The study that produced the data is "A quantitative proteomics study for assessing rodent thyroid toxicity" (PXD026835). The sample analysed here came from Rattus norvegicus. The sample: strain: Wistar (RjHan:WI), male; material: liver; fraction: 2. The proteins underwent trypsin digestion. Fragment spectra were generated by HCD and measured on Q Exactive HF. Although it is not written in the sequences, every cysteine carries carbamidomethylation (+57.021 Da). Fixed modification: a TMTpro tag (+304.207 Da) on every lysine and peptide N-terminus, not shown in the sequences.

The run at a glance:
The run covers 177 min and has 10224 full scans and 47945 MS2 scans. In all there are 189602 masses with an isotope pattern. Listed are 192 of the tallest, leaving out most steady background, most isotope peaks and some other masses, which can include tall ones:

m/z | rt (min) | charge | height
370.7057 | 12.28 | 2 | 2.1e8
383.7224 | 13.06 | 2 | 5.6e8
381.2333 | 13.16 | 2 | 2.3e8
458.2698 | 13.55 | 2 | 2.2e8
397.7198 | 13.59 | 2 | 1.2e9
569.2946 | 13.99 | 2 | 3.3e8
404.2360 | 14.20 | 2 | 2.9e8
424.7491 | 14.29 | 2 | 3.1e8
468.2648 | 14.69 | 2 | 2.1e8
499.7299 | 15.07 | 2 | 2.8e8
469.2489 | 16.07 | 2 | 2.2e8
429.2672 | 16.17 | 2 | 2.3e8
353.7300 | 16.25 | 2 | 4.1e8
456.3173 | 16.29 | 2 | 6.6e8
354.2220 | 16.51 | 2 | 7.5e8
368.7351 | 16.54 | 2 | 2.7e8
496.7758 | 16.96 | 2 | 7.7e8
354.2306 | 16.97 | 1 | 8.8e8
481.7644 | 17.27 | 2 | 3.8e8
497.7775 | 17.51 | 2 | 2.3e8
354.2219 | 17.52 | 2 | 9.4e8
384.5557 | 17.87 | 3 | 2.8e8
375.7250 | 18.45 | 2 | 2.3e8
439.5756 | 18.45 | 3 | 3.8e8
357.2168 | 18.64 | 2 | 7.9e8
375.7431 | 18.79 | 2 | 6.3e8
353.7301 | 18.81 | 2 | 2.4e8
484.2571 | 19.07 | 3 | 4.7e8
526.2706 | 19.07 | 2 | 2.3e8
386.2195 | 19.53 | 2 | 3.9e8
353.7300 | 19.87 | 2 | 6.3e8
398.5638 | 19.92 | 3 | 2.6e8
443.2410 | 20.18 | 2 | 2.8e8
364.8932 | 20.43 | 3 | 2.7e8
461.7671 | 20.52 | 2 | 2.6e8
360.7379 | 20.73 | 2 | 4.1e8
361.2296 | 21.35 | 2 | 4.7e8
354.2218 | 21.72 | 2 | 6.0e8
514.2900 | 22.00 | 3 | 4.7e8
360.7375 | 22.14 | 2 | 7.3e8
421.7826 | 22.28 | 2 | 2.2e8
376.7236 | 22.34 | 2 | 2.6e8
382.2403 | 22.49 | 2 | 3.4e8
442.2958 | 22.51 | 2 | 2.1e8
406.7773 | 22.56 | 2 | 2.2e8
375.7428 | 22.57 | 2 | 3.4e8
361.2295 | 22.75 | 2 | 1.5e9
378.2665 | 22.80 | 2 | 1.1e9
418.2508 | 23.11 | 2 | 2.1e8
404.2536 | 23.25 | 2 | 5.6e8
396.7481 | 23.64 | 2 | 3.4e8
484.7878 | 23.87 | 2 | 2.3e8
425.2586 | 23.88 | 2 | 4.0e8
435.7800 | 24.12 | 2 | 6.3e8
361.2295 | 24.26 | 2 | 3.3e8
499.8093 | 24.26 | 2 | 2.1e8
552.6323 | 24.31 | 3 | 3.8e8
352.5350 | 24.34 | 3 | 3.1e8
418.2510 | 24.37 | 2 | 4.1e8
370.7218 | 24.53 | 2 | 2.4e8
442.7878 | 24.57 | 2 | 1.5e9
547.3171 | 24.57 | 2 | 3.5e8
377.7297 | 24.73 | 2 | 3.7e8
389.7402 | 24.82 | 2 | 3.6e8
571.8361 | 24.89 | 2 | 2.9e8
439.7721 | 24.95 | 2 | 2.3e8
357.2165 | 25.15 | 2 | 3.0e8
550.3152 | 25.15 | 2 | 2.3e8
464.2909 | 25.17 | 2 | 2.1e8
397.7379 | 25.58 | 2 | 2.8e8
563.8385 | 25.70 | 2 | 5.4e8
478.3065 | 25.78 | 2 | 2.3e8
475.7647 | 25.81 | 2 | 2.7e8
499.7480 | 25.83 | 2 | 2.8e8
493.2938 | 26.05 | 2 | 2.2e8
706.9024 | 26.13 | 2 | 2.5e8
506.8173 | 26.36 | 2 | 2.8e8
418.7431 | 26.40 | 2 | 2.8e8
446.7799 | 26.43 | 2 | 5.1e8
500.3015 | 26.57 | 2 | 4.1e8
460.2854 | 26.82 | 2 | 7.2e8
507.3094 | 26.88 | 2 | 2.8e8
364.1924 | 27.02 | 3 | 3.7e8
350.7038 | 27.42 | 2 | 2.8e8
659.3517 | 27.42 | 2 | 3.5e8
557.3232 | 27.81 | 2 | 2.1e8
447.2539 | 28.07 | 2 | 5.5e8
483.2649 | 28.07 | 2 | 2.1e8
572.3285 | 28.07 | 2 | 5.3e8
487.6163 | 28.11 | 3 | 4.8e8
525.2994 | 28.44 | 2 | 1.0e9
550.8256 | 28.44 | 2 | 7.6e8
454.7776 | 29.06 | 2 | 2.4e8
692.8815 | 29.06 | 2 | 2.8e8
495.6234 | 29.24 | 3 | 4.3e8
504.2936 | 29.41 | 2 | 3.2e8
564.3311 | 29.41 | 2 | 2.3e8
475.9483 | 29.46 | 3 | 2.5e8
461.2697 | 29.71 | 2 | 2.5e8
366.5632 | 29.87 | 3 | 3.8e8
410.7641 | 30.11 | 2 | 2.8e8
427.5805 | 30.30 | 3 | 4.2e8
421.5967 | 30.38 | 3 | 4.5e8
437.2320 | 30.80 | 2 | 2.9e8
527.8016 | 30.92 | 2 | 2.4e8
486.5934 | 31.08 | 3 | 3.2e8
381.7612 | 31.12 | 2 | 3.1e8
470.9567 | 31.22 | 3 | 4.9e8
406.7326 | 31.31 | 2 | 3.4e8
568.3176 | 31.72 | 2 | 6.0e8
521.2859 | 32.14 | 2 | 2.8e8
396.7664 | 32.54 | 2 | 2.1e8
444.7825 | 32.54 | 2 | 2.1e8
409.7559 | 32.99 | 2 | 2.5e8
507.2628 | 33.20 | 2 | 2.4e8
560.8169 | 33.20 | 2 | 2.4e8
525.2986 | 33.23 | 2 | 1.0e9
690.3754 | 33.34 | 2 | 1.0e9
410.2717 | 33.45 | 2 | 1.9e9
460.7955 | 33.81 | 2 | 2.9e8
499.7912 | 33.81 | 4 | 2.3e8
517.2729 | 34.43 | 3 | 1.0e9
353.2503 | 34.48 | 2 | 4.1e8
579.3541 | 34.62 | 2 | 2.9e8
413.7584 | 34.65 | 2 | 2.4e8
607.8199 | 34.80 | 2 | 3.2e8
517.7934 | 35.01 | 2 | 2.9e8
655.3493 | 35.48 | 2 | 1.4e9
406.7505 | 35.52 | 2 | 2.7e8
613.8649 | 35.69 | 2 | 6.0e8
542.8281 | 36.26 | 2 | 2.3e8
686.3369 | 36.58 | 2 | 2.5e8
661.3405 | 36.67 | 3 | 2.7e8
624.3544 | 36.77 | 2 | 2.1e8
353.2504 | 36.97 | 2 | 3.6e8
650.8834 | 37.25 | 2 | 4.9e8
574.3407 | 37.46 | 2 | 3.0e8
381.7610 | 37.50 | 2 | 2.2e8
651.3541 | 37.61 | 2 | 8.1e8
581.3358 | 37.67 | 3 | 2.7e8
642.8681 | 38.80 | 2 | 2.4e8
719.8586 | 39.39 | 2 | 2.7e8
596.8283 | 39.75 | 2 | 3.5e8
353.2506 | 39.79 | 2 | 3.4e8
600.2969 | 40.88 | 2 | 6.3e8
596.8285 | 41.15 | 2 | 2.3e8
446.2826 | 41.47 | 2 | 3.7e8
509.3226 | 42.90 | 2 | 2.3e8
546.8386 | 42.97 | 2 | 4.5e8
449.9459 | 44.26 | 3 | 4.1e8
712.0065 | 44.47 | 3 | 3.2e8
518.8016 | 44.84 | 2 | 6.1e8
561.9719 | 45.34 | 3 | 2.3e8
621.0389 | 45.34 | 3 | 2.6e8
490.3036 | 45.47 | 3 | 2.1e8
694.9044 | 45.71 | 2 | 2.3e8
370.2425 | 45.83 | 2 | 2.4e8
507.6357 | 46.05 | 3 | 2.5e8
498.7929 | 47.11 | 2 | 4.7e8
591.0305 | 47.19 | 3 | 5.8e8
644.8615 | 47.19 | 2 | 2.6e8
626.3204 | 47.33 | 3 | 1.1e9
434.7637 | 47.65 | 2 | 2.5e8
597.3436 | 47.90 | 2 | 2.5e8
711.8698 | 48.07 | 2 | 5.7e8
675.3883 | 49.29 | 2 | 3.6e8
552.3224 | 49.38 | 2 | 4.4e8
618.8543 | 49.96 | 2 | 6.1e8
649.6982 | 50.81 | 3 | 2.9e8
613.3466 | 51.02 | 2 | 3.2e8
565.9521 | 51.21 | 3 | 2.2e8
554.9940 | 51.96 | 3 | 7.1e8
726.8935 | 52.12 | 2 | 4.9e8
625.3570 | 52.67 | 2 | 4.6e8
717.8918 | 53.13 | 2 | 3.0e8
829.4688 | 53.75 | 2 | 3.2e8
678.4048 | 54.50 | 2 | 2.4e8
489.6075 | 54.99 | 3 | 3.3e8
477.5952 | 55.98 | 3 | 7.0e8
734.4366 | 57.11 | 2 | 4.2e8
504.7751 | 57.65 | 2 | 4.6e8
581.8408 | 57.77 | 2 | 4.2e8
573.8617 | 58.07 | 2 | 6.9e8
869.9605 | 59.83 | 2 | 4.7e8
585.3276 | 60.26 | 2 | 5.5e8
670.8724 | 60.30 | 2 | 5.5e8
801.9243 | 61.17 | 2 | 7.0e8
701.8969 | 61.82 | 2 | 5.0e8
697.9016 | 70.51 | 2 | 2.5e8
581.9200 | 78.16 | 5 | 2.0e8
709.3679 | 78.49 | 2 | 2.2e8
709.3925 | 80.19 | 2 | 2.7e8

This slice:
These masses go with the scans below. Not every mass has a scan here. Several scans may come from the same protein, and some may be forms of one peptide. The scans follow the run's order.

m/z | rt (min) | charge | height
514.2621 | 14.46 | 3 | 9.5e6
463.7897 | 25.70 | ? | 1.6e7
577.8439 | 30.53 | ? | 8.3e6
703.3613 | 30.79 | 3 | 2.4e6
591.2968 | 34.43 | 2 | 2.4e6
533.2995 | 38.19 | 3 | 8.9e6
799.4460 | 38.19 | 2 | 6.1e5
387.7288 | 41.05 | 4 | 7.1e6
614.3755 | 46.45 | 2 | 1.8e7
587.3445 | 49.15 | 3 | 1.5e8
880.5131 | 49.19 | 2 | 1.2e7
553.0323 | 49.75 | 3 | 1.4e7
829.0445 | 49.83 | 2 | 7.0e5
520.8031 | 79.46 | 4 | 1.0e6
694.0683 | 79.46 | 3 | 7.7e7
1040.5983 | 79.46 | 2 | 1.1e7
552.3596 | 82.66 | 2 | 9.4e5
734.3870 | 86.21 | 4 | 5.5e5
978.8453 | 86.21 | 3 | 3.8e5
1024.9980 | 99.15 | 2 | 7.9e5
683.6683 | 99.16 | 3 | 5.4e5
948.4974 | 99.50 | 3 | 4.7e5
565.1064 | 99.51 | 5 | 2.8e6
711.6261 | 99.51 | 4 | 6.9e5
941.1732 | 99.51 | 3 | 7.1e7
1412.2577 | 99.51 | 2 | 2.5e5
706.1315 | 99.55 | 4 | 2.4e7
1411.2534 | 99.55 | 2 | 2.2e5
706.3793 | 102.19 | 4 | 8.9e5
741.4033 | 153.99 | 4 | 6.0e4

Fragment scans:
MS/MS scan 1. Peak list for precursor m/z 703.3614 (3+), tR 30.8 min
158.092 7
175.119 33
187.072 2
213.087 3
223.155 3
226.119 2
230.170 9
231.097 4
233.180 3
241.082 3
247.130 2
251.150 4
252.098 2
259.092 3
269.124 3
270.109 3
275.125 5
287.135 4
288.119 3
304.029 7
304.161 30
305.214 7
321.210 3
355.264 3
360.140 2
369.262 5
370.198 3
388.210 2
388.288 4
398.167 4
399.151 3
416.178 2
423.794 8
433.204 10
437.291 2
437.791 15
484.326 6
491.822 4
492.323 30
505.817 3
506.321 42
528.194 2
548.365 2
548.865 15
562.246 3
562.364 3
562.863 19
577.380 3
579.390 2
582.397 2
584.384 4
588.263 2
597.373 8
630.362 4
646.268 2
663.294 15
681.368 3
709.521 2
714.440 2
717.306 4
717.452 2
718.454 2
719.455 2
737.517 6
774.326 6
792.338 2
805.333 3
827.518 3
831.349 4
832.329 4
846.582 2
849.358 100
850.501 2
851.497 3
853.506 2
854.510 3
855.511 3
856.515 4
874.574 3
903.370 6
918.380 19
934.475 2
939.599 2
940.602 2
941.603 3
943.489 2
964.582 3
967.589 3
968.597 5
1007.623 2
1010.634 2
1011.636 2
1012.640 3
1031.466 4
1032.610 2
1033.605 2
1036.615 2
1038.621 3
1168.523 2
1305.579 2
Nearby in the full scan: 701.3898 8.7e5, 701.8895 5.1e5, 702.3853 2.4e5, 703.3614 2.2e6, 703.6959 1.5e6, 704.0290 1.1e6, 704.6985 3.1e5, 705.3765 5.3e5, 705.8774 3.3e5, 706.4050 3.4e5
Peptide candidates: unidentified

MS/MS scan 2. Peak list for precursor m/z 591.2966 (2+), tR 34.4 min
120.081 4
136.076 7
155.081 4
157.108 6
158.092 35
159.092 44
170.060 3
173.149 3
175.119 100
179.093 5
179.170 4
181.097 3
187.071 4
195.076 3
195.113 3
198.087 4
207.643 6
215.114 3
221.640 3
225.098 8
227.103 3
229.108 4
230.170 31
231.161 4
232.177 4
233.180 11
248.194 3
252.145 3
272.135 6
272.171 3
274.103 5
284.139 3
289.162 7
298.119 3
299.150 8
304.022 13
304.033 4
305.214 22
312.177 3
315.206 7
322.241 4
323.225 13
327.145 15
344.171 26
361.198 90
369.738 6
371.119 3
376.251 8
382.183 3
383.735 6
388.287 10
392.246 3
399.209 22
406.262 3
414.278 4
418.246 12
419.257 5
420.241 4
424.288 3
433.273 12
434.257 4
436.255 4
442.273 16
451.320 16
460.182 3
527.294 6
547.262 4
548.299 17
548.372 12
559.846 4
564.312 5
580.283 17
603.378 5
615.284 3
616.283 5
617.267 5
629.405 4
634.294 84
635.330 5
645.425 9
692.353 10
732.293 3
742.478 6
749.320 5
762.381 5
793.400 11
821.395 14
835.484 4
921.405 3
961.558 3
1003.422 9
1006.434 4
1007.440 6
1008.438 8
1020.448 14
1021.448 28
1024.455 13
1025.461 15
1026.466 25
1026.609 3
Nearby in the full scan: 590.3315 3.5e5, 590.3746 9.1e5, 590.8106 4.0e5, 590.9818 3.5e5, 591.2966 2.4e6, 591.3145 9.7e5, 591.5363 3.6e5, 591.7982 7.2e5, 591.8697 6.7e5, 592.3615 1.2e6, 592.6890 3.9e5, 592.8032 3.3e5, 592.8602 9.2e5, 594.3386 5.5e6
Peptide candidates: {"QDSGEWR": 0.99}
Source protein: Phosphoglucomutase 2 (Pgm2, F7FLB2)
Assignments: 157.108 is y1-H2O | 158.092 is y1-NH3 | 159.092 is immonium W | 175.119 is y1 | 187.071 is GE internal | 274.103 is SGE internal | 305.214 is cleaved tag | 344.171 is y2-NH3 | 361.198 is y2 | 433.273 is b1 | 460.182 is SGEW internal | 547.262 is y4 | 548.299 is b2 | 616.283 is y5-H2O | 617.267 is y5-NH3 | 634.294 is y5 | 635.330 is b3 | 692.353 is b4 | 732.293 is y6-NH3 | 749.320 is y6 | 793.400 is a5 | 821.395 is b5

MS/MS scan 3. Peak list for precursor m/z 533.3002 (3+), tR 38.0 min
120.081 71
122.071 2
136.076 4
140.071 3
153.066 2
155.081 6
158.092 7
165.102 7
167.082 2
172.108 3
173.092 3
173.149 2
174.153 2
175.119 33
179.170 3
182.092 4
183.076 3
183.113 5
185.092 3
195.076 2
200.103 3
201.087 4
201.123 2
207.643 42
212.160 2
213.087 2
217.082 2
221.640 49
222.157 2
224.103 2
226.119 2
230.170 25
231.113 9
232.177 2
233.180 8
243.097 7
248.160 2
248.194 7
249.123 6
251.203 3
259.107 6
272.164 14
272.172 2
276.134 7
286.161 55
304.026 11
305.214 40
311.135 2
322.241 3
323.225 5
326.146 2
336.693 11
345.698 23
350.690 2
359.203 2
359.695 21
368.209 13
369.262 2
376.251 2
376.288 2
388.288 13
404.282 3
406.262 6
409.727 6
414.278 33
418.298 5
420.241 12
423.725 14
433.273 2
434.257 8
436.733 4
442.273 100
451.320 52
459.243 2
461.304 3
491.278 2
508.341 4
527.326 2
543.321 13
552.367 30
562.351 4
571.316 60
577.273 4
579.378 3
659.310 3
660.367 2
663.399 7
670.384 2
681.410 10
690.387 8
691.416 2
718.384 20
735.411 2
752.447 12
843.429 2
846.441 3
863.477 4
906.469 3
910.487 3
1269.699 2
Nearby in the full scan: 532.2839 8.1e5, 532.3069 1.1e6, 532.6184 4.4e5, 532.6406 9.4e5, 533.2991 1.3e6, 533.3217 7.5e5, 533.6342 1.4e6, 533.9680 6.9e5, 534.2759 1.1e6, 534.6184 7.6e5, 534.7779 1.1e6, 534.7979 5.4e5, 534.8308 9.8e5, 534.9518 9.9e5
Peptide candidates: {"HEFQAETK": 0.99}
Source protein: Heat shock protein 75 kDa, mitochondrial (Trap1, Q5XHZ0)
Assignments: 120.081 is immonium F | 172.108 is QA-CO internal | 173.092 is AE-CO internal | 183.076 is AE-H2O internal | 200.103 is QA internal | 201.087 is AE internal | 221.640 is b1^2+ | 276.134 is FQ internal | 286.161 is b2^2+ | 305.214 is cleaved tag | 350.690 is b3-H2O^2+ | 359.695 is b3^2+ | 414.278 is a1 | 423.725 is b4^2+ | 442.273 is b1 | 451.320 is y1 | 459.243 is b5^2+ | 543.321 is a2 | 552.367 is y2 | 571.316 is b2 | 663.399 is y3-H2O | 681.410 is y3 | 690.387 is a3 | 718.384 is b3 | 752.447 is y4 | 846.441 is b4 | 863.477 is y5-NH3

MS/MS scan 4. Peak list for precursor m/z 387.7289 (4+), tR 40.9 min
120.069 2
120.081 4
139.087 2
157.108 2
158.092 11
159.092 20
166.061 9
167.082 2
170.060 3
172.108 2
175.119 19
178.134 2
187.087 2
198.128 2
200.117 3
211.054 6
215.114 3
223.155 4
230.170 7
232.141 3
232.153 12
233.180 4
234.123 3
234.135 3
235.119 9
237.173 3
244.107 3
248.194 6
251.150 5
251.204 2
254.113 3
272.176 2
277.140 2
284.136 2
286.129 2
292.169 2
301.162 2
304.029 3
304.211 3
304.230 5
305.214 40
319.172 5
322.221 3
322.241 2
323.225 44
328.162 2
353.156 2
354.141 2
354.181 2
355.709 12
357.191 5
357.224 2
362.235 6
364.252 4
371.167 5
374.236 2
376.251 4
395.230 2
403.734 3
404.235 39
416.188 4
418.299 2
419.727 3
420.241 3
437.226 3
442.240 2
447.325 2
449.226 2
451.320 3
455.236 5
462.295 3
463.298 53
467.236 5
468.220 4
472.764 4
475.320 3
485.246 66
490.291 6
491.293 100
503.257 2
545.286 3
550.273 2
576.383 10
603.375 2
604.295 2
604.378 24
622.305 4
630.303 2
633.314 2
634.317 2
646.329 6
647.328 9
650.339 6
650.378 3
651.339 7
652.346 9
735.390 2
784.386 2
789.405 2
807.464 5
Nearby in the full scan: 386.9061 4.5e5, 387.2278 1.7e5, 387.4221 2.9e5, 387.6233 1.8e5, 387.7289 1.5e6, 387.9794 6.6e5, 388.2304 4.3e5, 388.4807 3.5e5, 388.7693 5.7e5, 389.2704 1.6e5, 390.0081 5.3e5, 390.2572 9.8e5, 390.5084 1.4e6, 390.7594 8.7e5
Peptide candidates: unknown

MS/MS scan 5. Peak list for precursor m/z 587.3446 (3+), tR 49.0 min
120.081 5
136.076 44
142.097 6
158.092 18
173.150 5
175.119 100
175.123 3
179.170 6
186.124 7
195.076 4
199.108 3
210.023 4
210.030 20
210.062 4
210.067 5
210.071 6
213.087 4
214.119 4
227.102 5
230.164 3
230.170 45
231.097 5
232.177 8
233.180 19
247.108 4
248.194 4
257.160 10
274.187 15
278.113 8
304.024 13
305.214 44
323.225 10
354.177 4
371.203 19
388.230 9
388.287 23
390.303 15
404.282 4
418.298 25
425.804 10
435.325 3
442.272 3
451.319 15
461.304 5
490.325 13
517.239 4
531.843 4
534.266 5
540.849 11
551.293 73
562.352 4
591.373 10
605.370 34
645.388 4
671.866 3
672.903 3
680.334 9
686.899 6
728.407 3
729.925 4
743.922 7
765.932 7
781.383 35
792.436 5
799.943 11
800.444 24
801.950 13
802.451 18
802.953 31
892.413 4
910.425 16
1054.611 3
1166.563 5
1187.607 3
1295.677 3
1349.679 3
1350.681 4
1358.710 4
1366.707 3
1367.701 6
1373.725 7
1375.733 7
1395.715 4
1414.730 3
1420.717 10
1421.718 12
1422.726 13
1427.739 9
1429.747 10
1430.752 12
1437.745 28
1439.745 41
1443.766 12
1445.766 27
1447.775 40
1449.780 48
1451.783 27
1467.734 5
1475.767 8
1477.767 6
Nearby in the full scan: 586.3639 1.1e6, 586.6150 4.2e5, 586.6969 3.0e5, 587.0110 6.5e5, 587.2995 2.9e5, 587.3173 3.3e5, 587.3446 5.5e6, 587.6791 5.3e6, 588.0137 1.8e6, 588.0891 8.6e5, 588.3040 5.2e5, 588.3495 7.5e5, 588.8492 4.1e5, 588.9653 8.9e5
Peptide candidates: {"LKETEYNVR": 0.99}
Source protein: Arginase-1 (Arg1, P07824)
Assignments: 136.076 is immonium Y | 158.092 is y1-NH3 | 175.119 is y1 | 257.160 is y2-NH3 | 274.187 is y2 | 305.214 is cleaved tag | 371.203 is y3-NH3 | 388.230 is y3 | 390.303 is a1 | 418.298 is b1 | 425.804 is b2^2+ | 490.325 is b3^2+ | 531.843 is b4-H2O^2+ | 534.266 is y4-NH3 | 540.849 is b4^2+ | 551.293 is y4 | 605.370 is b5^2+ | 671.866 is y8^2+ | 680.334 is y5 | 686.899 is b6^2+ | 743.922 is b7^2+ | 781.383 is y6 | 792.436 is KETE internal | 892.413 is y7-H2O | 910.425 is y7

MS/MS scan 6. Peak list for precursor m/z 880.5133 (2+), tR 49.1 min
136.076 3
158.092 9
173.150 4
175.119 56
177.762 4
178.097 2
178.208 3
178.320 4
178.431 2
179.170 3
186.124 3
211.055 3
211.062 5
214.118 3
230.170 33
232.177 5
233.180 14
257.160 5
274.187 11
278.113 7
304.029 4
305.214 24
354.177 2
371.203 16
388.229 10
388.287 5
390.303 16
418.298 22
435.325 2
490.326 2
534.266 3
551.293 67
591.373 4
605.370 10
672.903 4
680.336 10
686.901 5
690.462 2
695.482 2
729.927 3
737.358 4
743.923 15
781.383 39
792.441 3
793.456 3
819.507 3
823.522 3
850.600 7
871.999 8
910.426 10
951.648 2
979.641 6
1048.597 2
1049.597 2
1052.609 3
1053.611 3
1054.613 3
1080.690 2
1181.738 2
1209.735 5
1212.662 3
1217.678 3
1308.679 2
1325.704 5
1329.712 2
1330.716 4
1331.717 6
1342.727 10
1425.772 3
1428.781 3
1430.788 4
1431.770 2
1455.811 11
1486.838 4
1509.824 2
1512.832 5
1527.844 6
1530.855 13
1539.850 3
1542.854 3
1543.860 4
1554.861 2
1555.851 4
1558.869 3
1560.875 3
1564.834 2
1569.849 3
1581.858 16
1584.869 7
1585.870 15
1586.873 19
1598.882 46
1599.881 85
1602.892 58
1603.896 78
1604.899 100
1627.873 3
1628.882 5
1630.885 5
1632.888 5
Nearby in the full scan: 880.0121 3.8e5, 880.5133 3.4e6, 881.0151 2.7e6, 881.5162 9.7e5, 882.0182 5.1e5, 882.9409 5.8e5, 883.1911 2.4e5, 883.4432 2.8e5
Same neutral mass as scan 5, in a different charge state and at about the same time. Recurring here: scan 5's b7^2+, y1, y2, y3, y4, y5, y6 and y7.
Peptide candidates: {"LKETEYNVR": 0.99}
Source protein: Arginase-1 (Arg1, P07824)
Assignments: 136.076 is immonium Y | 158.092 is y1-NH3 | 175.119 is y1 | 257.160 is y2-NH3 | 274.187 is y2 | 305.214 is cleaved tag | 371.203 is y3-NH3 | 388.229 is y3 | 390.303 is a1 | 418.298 is b1 | 534.266 is y4-NH3 | 551.293 is y4 | 605.370 is b5^2+ | 680.336 is y5 | 686.901 is b6^2+ | 743.923 is b7^2+ | 781.383 is y6 | 792.441 is KETE internal | 793.456 is b8^2+ | 850.600 is b2 | 871.999 is precursor-NH3^2+ | 910.426 is y7 | 951.648 is a3 | 979.641 is b3 | 1080.690 is b4 | 1181.738 is a5 | 1209.735 is b5 | 1325.704 is y8-NH3 | 1342.727 is y8 | 1486.838 is b7

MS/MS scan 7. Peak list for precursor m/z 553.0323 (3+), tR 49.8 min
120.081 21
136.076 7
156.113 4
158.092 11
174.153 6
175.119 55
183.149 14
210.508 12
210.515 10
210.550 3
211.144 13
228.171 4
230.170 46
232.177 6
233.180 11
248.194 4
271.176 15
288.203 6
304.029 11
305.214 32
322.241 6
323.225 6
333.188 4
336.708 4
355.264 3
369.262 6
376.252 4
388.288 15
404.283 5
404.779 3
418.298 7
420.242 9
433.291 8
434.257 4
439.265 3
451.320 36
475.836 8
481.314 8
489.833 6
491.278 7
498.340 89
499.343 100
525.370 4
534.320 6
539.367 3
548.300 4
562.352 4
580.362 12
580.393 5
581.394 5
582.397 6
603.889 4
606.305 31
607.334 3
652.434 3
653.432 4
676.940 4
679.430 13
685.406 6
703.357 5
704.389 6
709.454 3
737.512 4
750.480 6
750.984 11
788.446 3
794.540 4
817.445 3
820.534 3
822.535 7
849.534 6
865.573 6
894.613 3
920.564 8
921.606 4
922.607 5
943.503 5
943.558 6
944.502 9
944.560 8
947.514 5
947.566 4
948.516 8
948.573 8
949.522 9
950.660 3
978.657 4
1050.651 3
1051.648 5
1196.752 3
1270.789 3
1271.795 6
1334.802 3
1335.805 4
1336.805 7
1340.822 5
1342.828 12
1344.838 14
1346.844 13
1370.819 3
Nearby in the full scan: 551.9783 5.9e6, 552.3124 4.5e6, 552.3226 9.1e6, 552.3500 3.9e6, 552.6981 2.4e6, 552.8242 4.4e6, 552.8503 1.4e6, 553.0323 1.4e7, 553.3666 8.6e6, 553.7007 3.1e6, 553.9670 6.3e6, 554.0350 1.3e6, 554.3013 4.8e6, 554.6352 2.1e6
Peptide candidates: {"KAGLVEK": 0.90}
Source protein: Arginase-1 (Arg1, P07824)
Assignments: 305.214 is cleaved tag | 369.262 is b1^2+ | 404.779 is b2^2+ | 433.291 is b3^2+ | 451.320 is y1 | 489.833 is b4^2+ | 539.367 is b5^2+ | 562.352 is y2-H2O | 580.362 is y2 | 603.889 is b6^2+ | 679.430 is y3 | 737.512 is b1 | 849.534 is y5 | 865.573 is b3 | 920.564 is y6 | 950.660 is a4 | 978.657 is b4

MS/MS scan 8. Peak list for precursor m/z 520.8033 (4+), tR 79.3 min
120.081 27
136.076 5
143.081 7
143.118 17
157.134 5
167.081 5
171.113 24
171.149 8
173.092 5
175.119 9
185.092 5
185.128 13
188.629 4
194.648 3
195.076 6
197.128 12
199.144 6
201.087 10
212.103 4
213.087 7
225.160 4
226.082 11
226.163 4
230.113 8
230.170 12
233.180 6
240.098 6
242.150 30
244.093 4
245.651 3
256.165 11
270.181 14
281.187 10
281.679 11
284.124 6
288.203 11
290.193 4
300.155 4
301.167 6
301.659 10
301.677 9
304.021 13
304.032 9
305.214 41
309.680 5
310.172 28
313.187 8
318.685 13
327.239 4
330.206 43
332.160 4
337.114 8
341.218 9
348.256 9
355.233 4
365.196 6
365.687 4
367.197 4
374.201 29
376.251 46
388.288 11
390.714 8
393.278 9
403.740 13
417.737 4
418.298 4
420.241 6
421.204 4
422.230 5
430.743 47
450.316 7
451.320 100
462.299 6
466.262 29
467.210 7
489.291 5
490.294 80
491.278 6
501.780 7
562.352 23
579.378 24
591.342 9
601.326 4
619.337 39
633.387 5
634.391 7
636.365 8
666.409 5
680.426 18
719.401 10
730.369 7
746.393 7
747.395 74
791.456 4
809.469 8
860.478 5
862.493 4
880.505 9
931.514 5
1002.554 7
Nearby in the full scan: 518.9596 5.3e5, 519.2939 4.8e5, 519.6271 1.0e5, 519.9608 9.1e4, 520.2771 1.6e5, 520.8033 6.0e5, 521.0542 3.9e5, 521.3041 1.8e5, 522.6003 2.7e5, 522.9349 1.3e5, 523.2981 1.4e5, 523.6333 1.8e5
Peptide candidates: {"ANEQLAAVVAETQK": 0.99}
Source protein: Arginase-1 (Arg1, P07824)
Assignments: 226.163 is y1^2+ | 242.150 is AAV internal | 256.165 is LAA internal | 270.181 is AVV internal | 281.679 is y2-NH3^2+ | 290.193 is y2^2+ | 300.155 is VAE internal | 305.214 is cleaved tag | 313.187 is QLA internal | 341.218 is AAVV internal | 348.256 is a1 | 355.233 is LAAV internal | 376.251 is b1 | 451.320 is y1 | 462.299 is a2 | 490.294 is b2 | 562.352 is y2-NH3 | 579.378 is y2 | 591.342 is a3 | 601.326 is b3-H2O | 619.337 is b3 | 680.426 is y3 | 719.401 is a4 | 730.369 is b4-NH3 | 747.395 is b4 | 791.456 is y4-H2O | 809.469 is y4 | 860.478 is b5 | 862.493 is y5-H2O | 880.505 is y5 | 931.514 is b6 | 1002.554 is b7

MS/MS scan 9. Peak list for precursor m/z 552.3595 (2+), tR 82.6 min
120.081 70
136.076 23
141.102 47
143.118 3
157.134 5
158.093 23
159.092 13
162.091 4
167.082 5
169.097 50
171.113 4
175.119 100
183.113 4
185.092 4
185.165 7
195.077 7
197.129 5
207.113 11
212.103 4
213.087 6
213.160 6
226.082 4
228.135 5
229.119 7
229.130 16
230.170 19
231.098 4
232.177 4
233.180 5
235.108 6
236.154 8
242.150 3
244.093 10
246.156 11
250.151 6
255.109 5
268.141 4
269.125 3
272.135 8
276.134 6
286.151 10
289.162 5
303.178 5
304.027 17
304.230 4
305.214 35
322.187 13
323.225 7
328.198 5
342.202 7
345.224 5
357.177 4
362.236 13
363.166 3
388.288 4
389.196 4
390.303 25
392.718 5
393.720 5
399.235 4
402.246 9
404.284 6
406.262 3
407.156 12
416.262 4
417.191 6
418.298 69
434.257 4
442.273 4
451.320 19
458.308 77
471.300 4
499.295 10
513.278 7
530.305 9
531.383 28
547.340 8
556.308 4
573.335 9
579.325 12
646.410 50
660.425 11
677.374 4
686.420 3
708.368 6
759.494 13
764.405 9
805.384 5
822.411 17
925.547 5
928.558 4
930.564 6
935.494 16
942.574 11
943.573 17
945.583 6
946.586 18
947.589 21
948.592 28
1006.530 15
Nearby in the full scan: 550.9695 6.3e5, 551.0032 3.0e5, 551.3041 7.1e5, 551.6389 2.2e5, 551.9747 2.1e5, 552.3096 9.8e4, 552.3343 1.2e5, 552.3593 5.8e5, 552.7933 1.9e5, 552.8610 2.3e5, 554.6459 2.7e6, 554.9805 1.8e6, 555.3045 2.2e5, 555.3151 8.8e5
Peptide candidates: {"LLDIVAR": 0.99}
Source protein: Heat shock protein 75 kDa, mitochondrial (Trap1, Q5XHZ0) (or a close relative)
Assignments: 158.093 is y1-NH3 | 175.119 is y1 | 229.130 is y2-NH3 | 246.156 is y2 | 305.214 is cleaved tag | 328.198 is y3-NH3 | 342.202 is LDI internal | 345.224 is y3 | 390.303 is a1 | 418.298 is b1 | 458.308 is y4 | 531.383 is b2 | 556.308 is y5-NH3 | 573.335 is y5 | 646.410 is b3 | 686.420 is y6 | 759.494 is b4

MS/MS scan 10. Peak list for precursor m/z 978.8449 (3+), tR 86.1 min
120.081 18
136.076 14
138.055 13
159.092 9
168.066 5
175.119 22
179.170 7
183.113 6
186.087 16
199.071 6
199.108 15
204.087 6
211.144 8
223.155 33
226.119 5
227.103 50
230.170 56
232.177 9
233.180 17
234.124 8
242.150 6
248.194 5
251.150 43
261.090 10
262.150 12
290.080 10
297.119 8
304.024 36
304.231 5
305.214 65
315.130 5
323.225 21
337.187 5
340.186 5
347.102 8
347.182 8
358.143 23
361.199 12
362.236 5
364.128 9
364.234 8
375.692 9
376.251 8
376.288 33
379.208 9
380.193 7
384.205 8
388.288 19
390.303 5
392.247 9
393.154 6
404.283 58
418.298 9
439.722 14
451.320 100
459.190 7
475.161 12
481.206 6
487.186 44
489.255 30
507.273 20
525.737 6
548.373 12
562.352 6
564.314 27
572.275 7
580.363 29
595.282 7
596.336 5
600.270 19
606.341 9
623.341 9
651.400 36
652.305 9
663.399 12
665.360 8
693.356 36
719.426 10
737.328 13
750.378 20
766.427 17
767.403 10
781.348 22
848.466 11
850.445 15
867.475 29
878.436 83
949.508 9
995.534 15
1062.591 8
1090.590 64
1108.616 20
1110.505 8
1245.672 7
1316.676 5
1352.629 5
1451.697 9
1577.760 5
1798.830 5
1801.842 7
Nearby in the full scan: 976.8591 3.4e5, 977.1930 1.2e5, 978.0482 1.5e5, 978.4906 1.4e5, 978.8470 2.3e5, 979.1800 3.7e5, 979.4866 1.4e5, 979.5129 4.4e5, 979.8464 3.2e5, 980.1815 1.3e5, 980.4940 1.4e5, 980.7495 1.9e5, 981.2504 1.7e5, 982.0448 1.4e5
Peptide candidates: {"VCEGQVLPEMEIHLQTDAEK": 0.99}
Source protein: Heat shock protein 75 kDa, mitochondrial (Trap1, Q5XHZ0)
Assignments: 297.119 is EGQ-H2O internal | 305.214 is cleaved tag | 315.130 is EGQ internal | 340.186 is LPE internal | 347.102 is CEG internal | 358.143 is PEM internal | 364.234 is IHL internal | 376.288 is a1 | 379.208 is HLQ internal | 380.193 is EIH internal | 404.283 is b1 | 451.320 is y1 | 475.161 is CEGQ internal | 487.186 is PEME internal | 562.352 is y2-H2O | 564.314 is b2 | 580.363 is y2 | 600.270 is PEMEI internal | 623.341 is y8^2+ | 651.400 is y3 | 665.360 is a3 | 693.356 is b3 | 737.328 is PEMEIH internal | 750.378 is b4 | 766.427 is y4 | 850.445 is y5-NH3 | 867.475 is y5 | 878.436 is b5 | 995.534 is y6 | 1062.591 is a7 | 1090.590 is b7 | 1108.616 is y7 | 1245.672 is y8 | 1316.676 is b9

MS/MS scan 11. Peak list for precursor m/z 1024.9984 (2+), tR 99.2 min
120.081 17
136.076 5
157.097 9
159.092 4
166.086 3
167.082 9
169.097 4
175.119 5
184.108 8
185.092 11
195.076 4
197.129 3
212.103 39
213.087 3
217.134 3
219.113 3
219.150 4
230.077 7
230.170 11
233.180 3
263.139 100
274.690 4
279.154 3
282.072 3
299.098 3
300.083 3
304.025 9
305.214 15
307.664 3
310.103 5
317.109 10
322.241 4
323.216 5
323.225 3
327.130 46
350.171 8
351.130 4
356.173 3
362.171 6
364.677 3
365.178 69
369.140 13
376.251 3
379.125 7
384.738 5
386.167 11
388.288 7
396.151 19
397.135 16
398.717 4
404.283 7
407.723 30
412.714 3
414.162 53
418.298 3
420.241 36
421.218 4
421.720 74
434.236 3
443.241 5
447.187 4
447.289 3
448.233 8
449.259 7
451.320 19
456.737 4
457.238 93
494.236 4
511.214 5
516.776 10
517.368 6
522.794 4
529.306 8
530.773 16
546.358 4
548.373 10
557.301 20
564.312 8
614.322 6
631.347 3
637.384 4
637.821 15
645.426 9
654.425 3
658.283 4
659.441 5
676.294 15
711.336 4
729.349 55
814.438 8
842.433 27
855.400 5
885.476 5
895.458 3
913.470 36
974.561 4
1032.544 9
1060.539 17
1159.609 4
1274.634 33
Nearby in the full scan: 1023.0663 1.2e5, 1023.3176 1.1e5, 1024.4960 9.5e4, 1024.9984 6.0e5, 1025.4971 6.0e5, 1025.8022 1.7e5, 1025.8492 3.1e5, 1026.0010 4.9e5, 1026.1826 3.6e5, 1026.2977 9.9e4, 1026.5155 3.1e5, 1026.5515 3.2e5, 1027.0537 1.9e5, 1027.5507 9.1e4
Peptide candidates: {"DHGDLAFVDVPNDSPF": 0.99}
Source protein: Arginase-1 (Arg1, P07824)
Assignments: 120.081 is immonium F | 166.086 is y1 | 263.139 is y2 | 299.098 is NDS-H2O internal | 305.214 is cleaved tag | 317.109 is NDS internal | 327.130 is PND internal | 350.171 is y3 | 362.171 is FVD internal | 414.162 is PNDS internal | 420.241 is b1 | 447.187 is y4-H2O | 511.214 is PNDSP internal | 529.306 is a2 | 557.301 is b2 | 614.322 is b3 | 637.821 is b9^2+ | 658.283 is y6-H2O | 676.294 is y6 | 711.336 is b4-H2O | 729.349 is b4 | 814.438 is a5 | 842.433 is b5 | 885.476 is a6 | 895.458 is b6-H2O | 913.470 is b6 | 1032.544 is a7 | 1060.539 is b7 | 1159.609 is b8 | 1274.634 is b9

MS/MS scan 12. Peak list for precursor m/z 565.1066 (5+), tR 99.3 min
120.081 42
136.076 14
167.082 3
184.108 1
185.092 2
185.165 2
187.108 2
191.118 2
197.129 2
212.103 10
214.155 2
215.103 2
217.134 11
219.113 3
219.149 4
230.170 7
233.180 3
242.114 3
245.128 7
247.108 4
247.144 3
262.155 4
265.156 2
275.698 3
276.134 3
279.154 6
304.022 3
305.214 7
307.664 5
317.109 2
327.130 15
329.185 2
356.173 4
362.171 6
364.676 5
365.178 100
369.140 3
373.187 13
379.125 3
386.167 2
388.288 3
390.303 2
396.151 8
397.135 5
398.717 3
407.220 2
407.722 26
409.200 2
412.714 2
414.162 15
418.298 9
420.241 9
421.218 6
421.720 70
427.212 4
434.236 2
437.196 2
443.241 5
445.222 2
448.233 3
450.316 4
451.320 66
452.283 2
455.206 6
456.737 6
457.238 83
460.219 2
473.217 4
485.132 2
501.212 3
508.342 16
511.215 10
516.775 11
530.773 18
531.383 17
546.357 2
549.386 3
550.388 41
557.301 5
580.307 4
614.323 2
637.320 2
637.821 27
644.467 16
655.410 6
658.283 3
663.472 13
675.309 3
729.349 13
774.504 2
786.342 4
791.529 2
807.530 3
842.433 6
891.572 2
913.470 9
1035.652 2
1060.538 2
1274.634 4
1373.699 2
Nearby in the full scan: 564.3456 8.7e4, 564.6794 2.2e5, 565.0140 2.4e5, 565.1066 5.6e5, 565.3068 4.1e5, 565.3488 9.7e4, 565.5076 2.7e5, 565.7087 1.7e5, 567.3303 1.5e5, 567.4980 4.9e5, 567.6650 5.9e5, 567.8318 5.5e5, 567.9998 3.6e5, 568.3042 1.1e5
Relative to scan 11, this peptide measures about 772.51 Da heavier. Shared peaks include scan 11's b2, b3, b4, b5, b6, b7, b9 and b9^2+. Moved by the same mass: scan 11's y2 to 1035.652 (y6 here).
Peptide candidates: {"DHGDLAFVDVPNDSPFQIVK": 0.99}
Source protein: Arginase-1 (Arg1, P07824)
Assignments: 120.081 is immonium F | 167.082 is SP-H2O internal | 184.108 is PN-CO internal | 185.092 is SP internal | 187.108 is VD-CO internal | 191.118 is AF-CO internal | 197.129 is VP internal | 212.103 is PN internal | 215.103 is VD internal | 217.134 is PF-CO internal | 219.113 is AF internal | 219.149 is FV-CO internal | 245.128 is PF internal | 247.144 is FV internal | 275.698 is y2^2+ | 276.134 is FQ internal | 279.154 is b2^2+ | 305.214 is cleaved tag | 307.664 is b3^2+ | 317.109 is NDS internal | 327.130 is PND internal | 356.173 is b4-H2O^2+ | 362.171 is FVD internal | 365.178 is b4^2+ | 373.187 is PFQ internal | 412.714 is b5-H2O^2+ | 414.162 is PNDS internal | 420.241 is b1 | 421.720 is b5^2+ | 448.233 is b6-H2O^2+ | 451.320 is y1 | 457.238 is b6^2+ | 460.219 is SPFQ internal | 511.215 is PNDSP internal | 530.773 is b7^2+ | 550.388 is y2 | 557.301 is b2 | 580.307 is b8^2+ | 614.323 is b3 | 637.821 is b9^2+ | 658.283 is PNDSPF internal | 663.472 is y3 | 729.349 is b4 | 774.504 is y4-NH3 | 791.529 is y4 | 842.433 is b5 | 913.470 is b6 | 1035.652 is y6 | 1060.538 is b7 | 1274.634 is b9 | 1373.699 is b10

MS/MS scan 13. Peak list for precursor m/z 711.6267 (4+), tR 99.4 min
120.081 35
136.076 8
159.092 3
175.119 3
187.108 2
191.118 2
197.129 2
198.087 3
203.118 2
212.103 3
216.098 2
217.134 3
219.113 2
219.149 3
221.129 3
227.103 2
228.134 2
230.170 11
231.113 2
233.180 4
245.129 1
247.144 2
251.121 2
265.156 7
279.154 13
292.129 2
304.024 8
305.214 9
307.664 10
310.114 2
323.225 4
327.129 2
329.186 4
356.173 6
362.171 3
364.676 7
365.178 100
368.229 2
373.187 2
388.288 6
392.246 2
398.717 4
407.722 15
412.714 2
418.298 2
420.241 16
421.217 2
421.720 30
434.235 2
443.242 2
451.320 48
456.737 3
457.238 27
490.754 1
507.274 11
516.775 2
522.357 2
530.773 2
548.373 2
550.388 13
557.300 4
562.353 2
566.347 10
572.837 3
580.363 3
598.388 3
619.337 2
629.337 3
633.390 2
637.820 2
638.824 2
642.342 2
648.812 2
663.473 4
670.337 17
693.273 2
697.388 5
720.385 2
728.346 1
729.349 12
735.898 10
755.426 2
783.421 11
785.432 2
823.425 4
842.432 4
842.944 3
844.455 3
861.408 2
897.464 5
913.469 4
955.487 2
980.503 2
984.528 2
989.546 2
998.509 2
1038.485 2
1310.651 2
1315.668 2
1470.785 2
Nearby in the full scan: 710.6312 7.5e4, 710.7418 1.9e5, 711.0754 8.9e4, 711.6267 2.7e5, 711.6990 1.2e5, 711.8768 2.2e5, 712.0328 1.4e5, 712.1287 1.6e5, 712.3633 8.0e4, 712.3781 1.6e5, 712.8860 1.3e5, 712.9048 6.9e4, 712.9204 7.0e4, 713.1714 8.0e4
Compared with scan 12, this peptide measures about 21.98 Da heavier. Shared peaks include that scan's b5^2+, b6, b6^2+, b7^2+, b9^2+, y1, y2 and y3.
Peptide candidates: {"DHGDLAFVDVPNDSPFQIVK, carrying a sodium ion in place of a proton (+21.982 Da) at an undetermined site": 0.90}
Source protein: Arginase-1 (Arg1, P07824)
Assignments: 120.081 is immonium F | 191.118 is AF-CO internal | 197.129 is VP internal | 212.103 is PN internal | 217.134 is PF-CO internal | 219.113 is AF internal | 219.149 is FV-CO internal | 245.129 is PF internal | 247.144 is FV internal | 279.154 is b2^2+ | 305.214 is cleaved tag | 307.664 is b3^2+ | 310.114 is HGD internal | 356.173 is b4-H2O^2+ | 362.171 is FVD internal | 365.178 is b4^2+ | 373.187 is PFQ internal | 392.246 is a1 | 412.714 is b5-H2O^2+ | 420.241 is b1 | 421.720 is b5^2+ | 451.320 is y1 | 457.238 is b6^2+ | 530.773 is b7^2+ | 550.388 is y2 | 557.300 is b2 | 637.820 is b9^2+ | 663.473 is y3 | 729.349 is b4 | 735.898 is y10^2+ | 785.432 is y11^2+ | 842.432 is b5 | 842.944 is y12^2+ | 861.408 is b13^2+ | 913.469 is b6 | 1470.785 is y10

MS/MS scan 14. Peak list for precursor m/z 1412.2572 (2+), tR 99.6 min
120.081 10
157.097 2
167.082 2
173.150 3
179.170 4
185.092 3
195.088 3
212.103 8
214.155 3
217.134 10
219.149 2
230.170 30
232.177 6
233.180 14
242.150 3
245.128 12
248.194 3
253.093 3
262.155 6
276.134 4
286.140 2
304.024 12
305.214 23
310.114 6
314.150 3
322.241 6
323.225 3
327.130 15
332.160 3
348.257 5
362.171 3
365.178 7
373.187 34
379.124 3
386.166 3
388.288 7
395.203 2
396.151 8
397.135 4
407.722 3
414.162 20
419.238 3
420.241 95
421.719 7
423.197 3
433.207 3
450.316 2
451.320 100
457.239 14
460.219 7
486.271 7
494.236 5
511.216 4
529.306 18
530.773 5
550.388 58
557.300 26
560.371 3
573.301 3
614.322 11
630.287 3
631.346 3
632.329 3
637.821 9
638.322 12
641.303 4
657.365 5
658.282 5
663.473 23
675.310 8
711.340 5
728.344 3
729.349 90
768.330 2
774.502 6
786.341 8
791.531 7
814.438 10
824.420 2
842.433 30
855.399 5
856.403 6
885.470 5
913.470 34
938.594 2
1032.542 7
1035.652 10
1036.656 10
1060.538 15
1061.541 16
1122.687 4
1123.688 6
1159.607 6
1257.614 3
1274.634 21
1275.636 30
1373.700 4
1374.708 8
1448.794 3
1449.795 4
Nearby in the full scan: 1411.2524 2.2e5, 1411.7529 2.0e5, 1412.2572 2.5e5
Peptide candidates: {"DHGDLAFVDVPNDSPFQIVK at M+2": 0.98}
Source protein: Arginase-1 (Arg1, P07824)
Assignments: 120.081 is immonium F | 157.097 is SP-CO internal | 167.082 is SP-H2O internal | 185.092 is SP internal | 195.088 is HG internal | 212.103 is PN internal | 214.155 is QI-CO internal | 217.134 is PF-CO internal | 242.150 is QI internal | 245.128 is PF internal | 276.134 is FQ internal | 286.140 is GDL internal | 305.214 is cleaved tag | 310.114 is HGD internal | 314.150 is SPF-H2O internal | 327.130 is PND internal | 332.160 is SPF internal | 362.171 is FVD internal | 373.187 is PFQ internal | 414.162 is PNDS internal | 420.241 is b1 | 423.197 is HGDL internal | 433.207 is AFVD internal | 451.320 is y1 | 460.219 is SPFQ internal | 486.271 is PFQI internal | 511.216 is PNDSP internal | 529.306 is a2 | 550.388 is y2 | 557.300 is b2 | 614.322 is b3 | 658.282 is PNDSPF internal | 663.473 is y3 | 711.340 is b4-H2O | 729.349 is b4 | 774.502 is y4-NH3 | 791.531 is y4 | 814.438 is a5 | 824.420 is b5-H2O | 842.433 is b5 | 885.470 is a6 | 913.470 is b6 | 938.594 is y5 | 1032.542 is a7 | 1035.652 is y6 | 1036.656 is y6 iso1 | 1060.538 is b7 | 1061.541 is b7 iso1 | 1122.687 is y7 | 1123.688 is y7 iso1 | 1159.607 is b8 | 1274.634 is b9 | 1275.636 is b9 iso1 | 1373.700 is b10 | 1374.708 is b10 iso1 | 1448.794 is y10 | 1449.795 is y10 iso1

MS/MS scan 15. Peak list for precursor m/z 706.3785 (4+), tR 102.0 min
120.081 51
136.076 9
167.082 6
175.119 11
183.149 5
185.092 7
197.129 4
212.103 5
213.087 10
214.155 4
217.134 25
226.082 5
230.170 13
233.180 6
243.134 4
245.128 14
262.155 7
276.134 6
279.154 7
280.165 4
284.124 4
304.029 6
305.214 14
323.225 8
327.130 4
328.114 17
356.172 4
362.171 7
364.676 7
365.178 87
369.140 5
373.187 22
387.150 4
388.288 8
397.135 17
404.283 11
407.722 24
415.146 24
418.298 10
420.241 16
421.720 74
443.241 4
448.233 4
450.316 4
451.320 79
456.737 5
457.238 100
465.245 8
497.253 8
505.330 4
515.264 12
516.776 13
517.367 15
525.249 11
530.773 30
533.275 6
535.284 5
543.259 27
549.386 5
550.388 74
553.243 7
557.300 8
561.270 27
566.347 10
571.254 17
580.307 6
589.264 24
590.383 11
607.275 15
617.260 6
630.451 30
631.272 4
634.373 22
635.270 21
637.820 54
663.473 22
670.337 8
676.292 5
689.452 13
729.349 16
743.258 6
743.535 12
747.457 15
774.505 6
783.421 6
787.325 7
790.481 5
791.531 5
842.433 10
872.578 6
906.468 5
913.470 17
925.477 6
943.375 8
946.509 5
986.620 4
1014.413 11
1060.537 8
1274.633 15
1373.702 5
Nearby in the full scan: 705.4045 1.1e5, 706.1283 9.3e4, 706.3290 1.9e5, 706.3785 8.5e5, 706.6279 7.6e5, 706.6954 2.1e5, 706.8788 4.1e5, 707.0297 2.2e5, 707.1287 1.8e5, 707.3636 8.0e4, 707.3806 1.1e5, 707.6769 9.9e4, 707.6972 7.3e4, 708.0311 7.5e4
Relative to scan 12, the neutral mass is about 0.99 Da heavier. Recurring here: that scan's b8^2+, b9, b9^2+, b10, y1, y2, y3 and y4.
Peptide candidates: {"DHGDLAFVDVPN[+0.9840]DSPFQIVK": 0.70, "DHGDLAFVDVPNDSPFQIVK at M+1": 0.20}
Deamidation and a 13C precursor both add about 1 Da.
Source protein: Arginase-1 (Arg1, P07824)
Assignments (first sequence): 120.081 is immonium F | 167.082 is SP-H2O internal | 185.092 is SP internal | 197.129 is VP internal | 213.087 is PN[+0.9840] internal | 217.134 is PF-CO internal | 245.128 is PF internal | 276.134 is FQ internal | 279.154 is b2^2+ | 305.214 is cleaved tag | 328.114 is PN[+0.9840]D internal | 356.172 is b4-H2O^2+ | 362.171 is FVD internal | 365.178 is b4^2+ | 373.187 is PFQ internal | 415.146 is PN[+0.9840]DS internal | 420.241 is b1 | 421.720 is b5^2+ | 448.233 is b6-H2O^2+ | 451.320 is y1 | 457.238 is b6^2+ | 530.773 is b7^2+ | 550.388 is y2 | 557.300 is b2 | 580.307 is b8^2+ | 637.820 is b9^2+ | 663.473 is y3 | 729.349 is b4 | 774.505 is y4-NH3 | 791.531 is y4 | 842.433 is b5 | 913.470 is b6 | 946.509 is y14-H2O^2+ | 1060.537 is b7 | 1274.633 is b9 | 1373.702 is b10

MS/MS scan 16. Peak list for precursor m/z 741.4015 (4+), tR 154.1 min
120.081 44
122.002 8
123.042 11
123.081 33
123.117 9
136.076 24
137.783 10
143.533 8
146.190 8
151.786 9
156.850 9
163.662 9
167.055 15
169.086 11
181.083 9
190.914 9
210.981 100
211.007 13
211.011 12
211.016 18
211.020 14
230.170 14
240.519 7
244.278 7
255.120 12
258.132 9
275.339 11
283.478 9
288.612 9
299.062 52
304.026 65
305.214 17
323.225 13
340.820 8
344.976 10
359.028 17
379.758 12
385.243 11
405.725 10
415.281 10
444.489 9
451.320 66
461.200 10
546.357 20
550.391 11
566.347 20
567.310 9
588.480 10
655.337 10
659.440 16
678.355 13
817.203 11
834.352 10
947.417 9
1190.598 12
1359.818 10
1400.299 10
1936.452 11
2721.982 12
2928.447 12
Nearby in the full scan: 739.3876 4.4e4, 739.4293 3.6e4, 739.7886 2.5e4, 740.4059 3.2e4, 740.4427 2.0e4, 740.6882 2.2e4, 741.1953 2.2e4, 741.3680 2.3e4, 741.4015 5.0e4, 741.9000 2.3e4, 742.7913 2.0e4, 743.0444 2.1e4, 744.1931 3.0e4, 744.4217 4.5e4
Peptide candidates: no reliable match

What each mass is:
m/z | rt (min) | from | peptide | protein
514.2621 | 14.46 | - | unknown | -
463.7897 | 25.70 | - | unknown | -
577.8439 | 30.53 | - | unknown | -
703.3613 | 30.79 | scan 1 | unknown | -
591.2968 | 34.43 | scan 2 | QDSGEWR | Pgm2
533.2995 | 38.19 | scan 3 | HEFQAETK | Trap1
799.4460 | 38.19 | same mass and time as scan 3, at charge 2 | HEFQAETK | Trap1
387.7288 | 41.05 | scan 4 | unknown | -
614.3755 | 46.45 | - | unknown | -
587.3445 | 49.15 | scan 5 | LKETEYNVR | Arg1
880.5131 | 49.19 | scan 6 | LKETEYNVR | Arg1
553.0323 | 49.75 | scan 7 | KAGLVEK | Arg1
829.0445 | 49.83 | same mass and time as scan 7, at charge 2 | KAGLVEK | Arg1
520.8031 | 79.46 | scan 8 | ANEQLAAVVAETQK | Arg1
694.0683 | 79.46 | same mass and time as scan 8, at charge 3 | ANEQLAAVVAETQK | Arg1
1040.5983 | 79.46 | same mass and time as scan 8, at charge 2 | ANEQLAAVVAETQK | Arg1
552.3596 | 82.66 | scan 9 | LLDIVAR | Trap1 (or a close relative)
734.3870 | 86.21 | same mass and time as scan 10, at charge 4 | VCEGQVLPEMEIHLQTDAEK | Trap1
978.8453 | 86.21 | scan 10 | VCEGQVLPEMEIHLQTDAEK | Trap1
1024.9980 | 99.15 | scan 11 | DHGDLAFVDVPNDSPF | Arg1
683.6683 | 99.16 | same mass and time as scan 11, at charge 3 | DHGDLAFVDVPNDSPF | Arg1
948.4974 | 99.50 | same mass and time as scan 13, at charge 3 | DHGDLAFVDVPNDSPFQIVK + a sodium ion in place of a proton (+21.982 Da) (site open) | Arg1
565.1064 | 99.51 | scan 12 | DHGDLAFVDVPNDSPFQIVK | Arg1
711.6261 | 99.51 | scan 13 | DHGDLAFVDVPNDSPFQIVK plus a sodium ion in place of a proton (+21.982 Da), site not determined | Arg1
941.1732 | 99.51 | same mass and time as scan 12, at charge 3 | DHGDLAFVDVPNDSPFQIVK | Arg1
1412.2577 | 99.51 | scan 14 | DHGDLAFVDVPNDSPFQIVK at M+2 | Arg1
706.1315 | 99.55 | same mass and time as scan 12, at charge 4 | DHGDLAFVDVPNDSPFQIVK | Arg1
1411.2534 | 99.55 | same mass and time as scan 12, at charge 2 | DHGDLAFVDVPNDSPFQIVK | Arg1
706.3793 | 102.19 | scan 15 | DHGDLAFVDVPN[+0.9840]DSPFQIVK (uncertain) | Arg1
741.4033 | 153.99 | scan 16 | unknown | -

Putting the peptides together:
- Scans 3, 9 and 10: 3 peptides of Heat shock protein 75 kDa, mitochondrial (Trap1, Q5XHZ0). These scans cover residues 90-97, 99-105 and 134-153 of its 706 residues. 1 of the peptides could also come from a close relative.
- Scans 5, 6, 7, 8, 11, 12, 13, 14 and 15: 5 peptides of Arginase-1 (Arg1, P07824). These scans cover residues 33-68 and 76-89 of its 323 residues.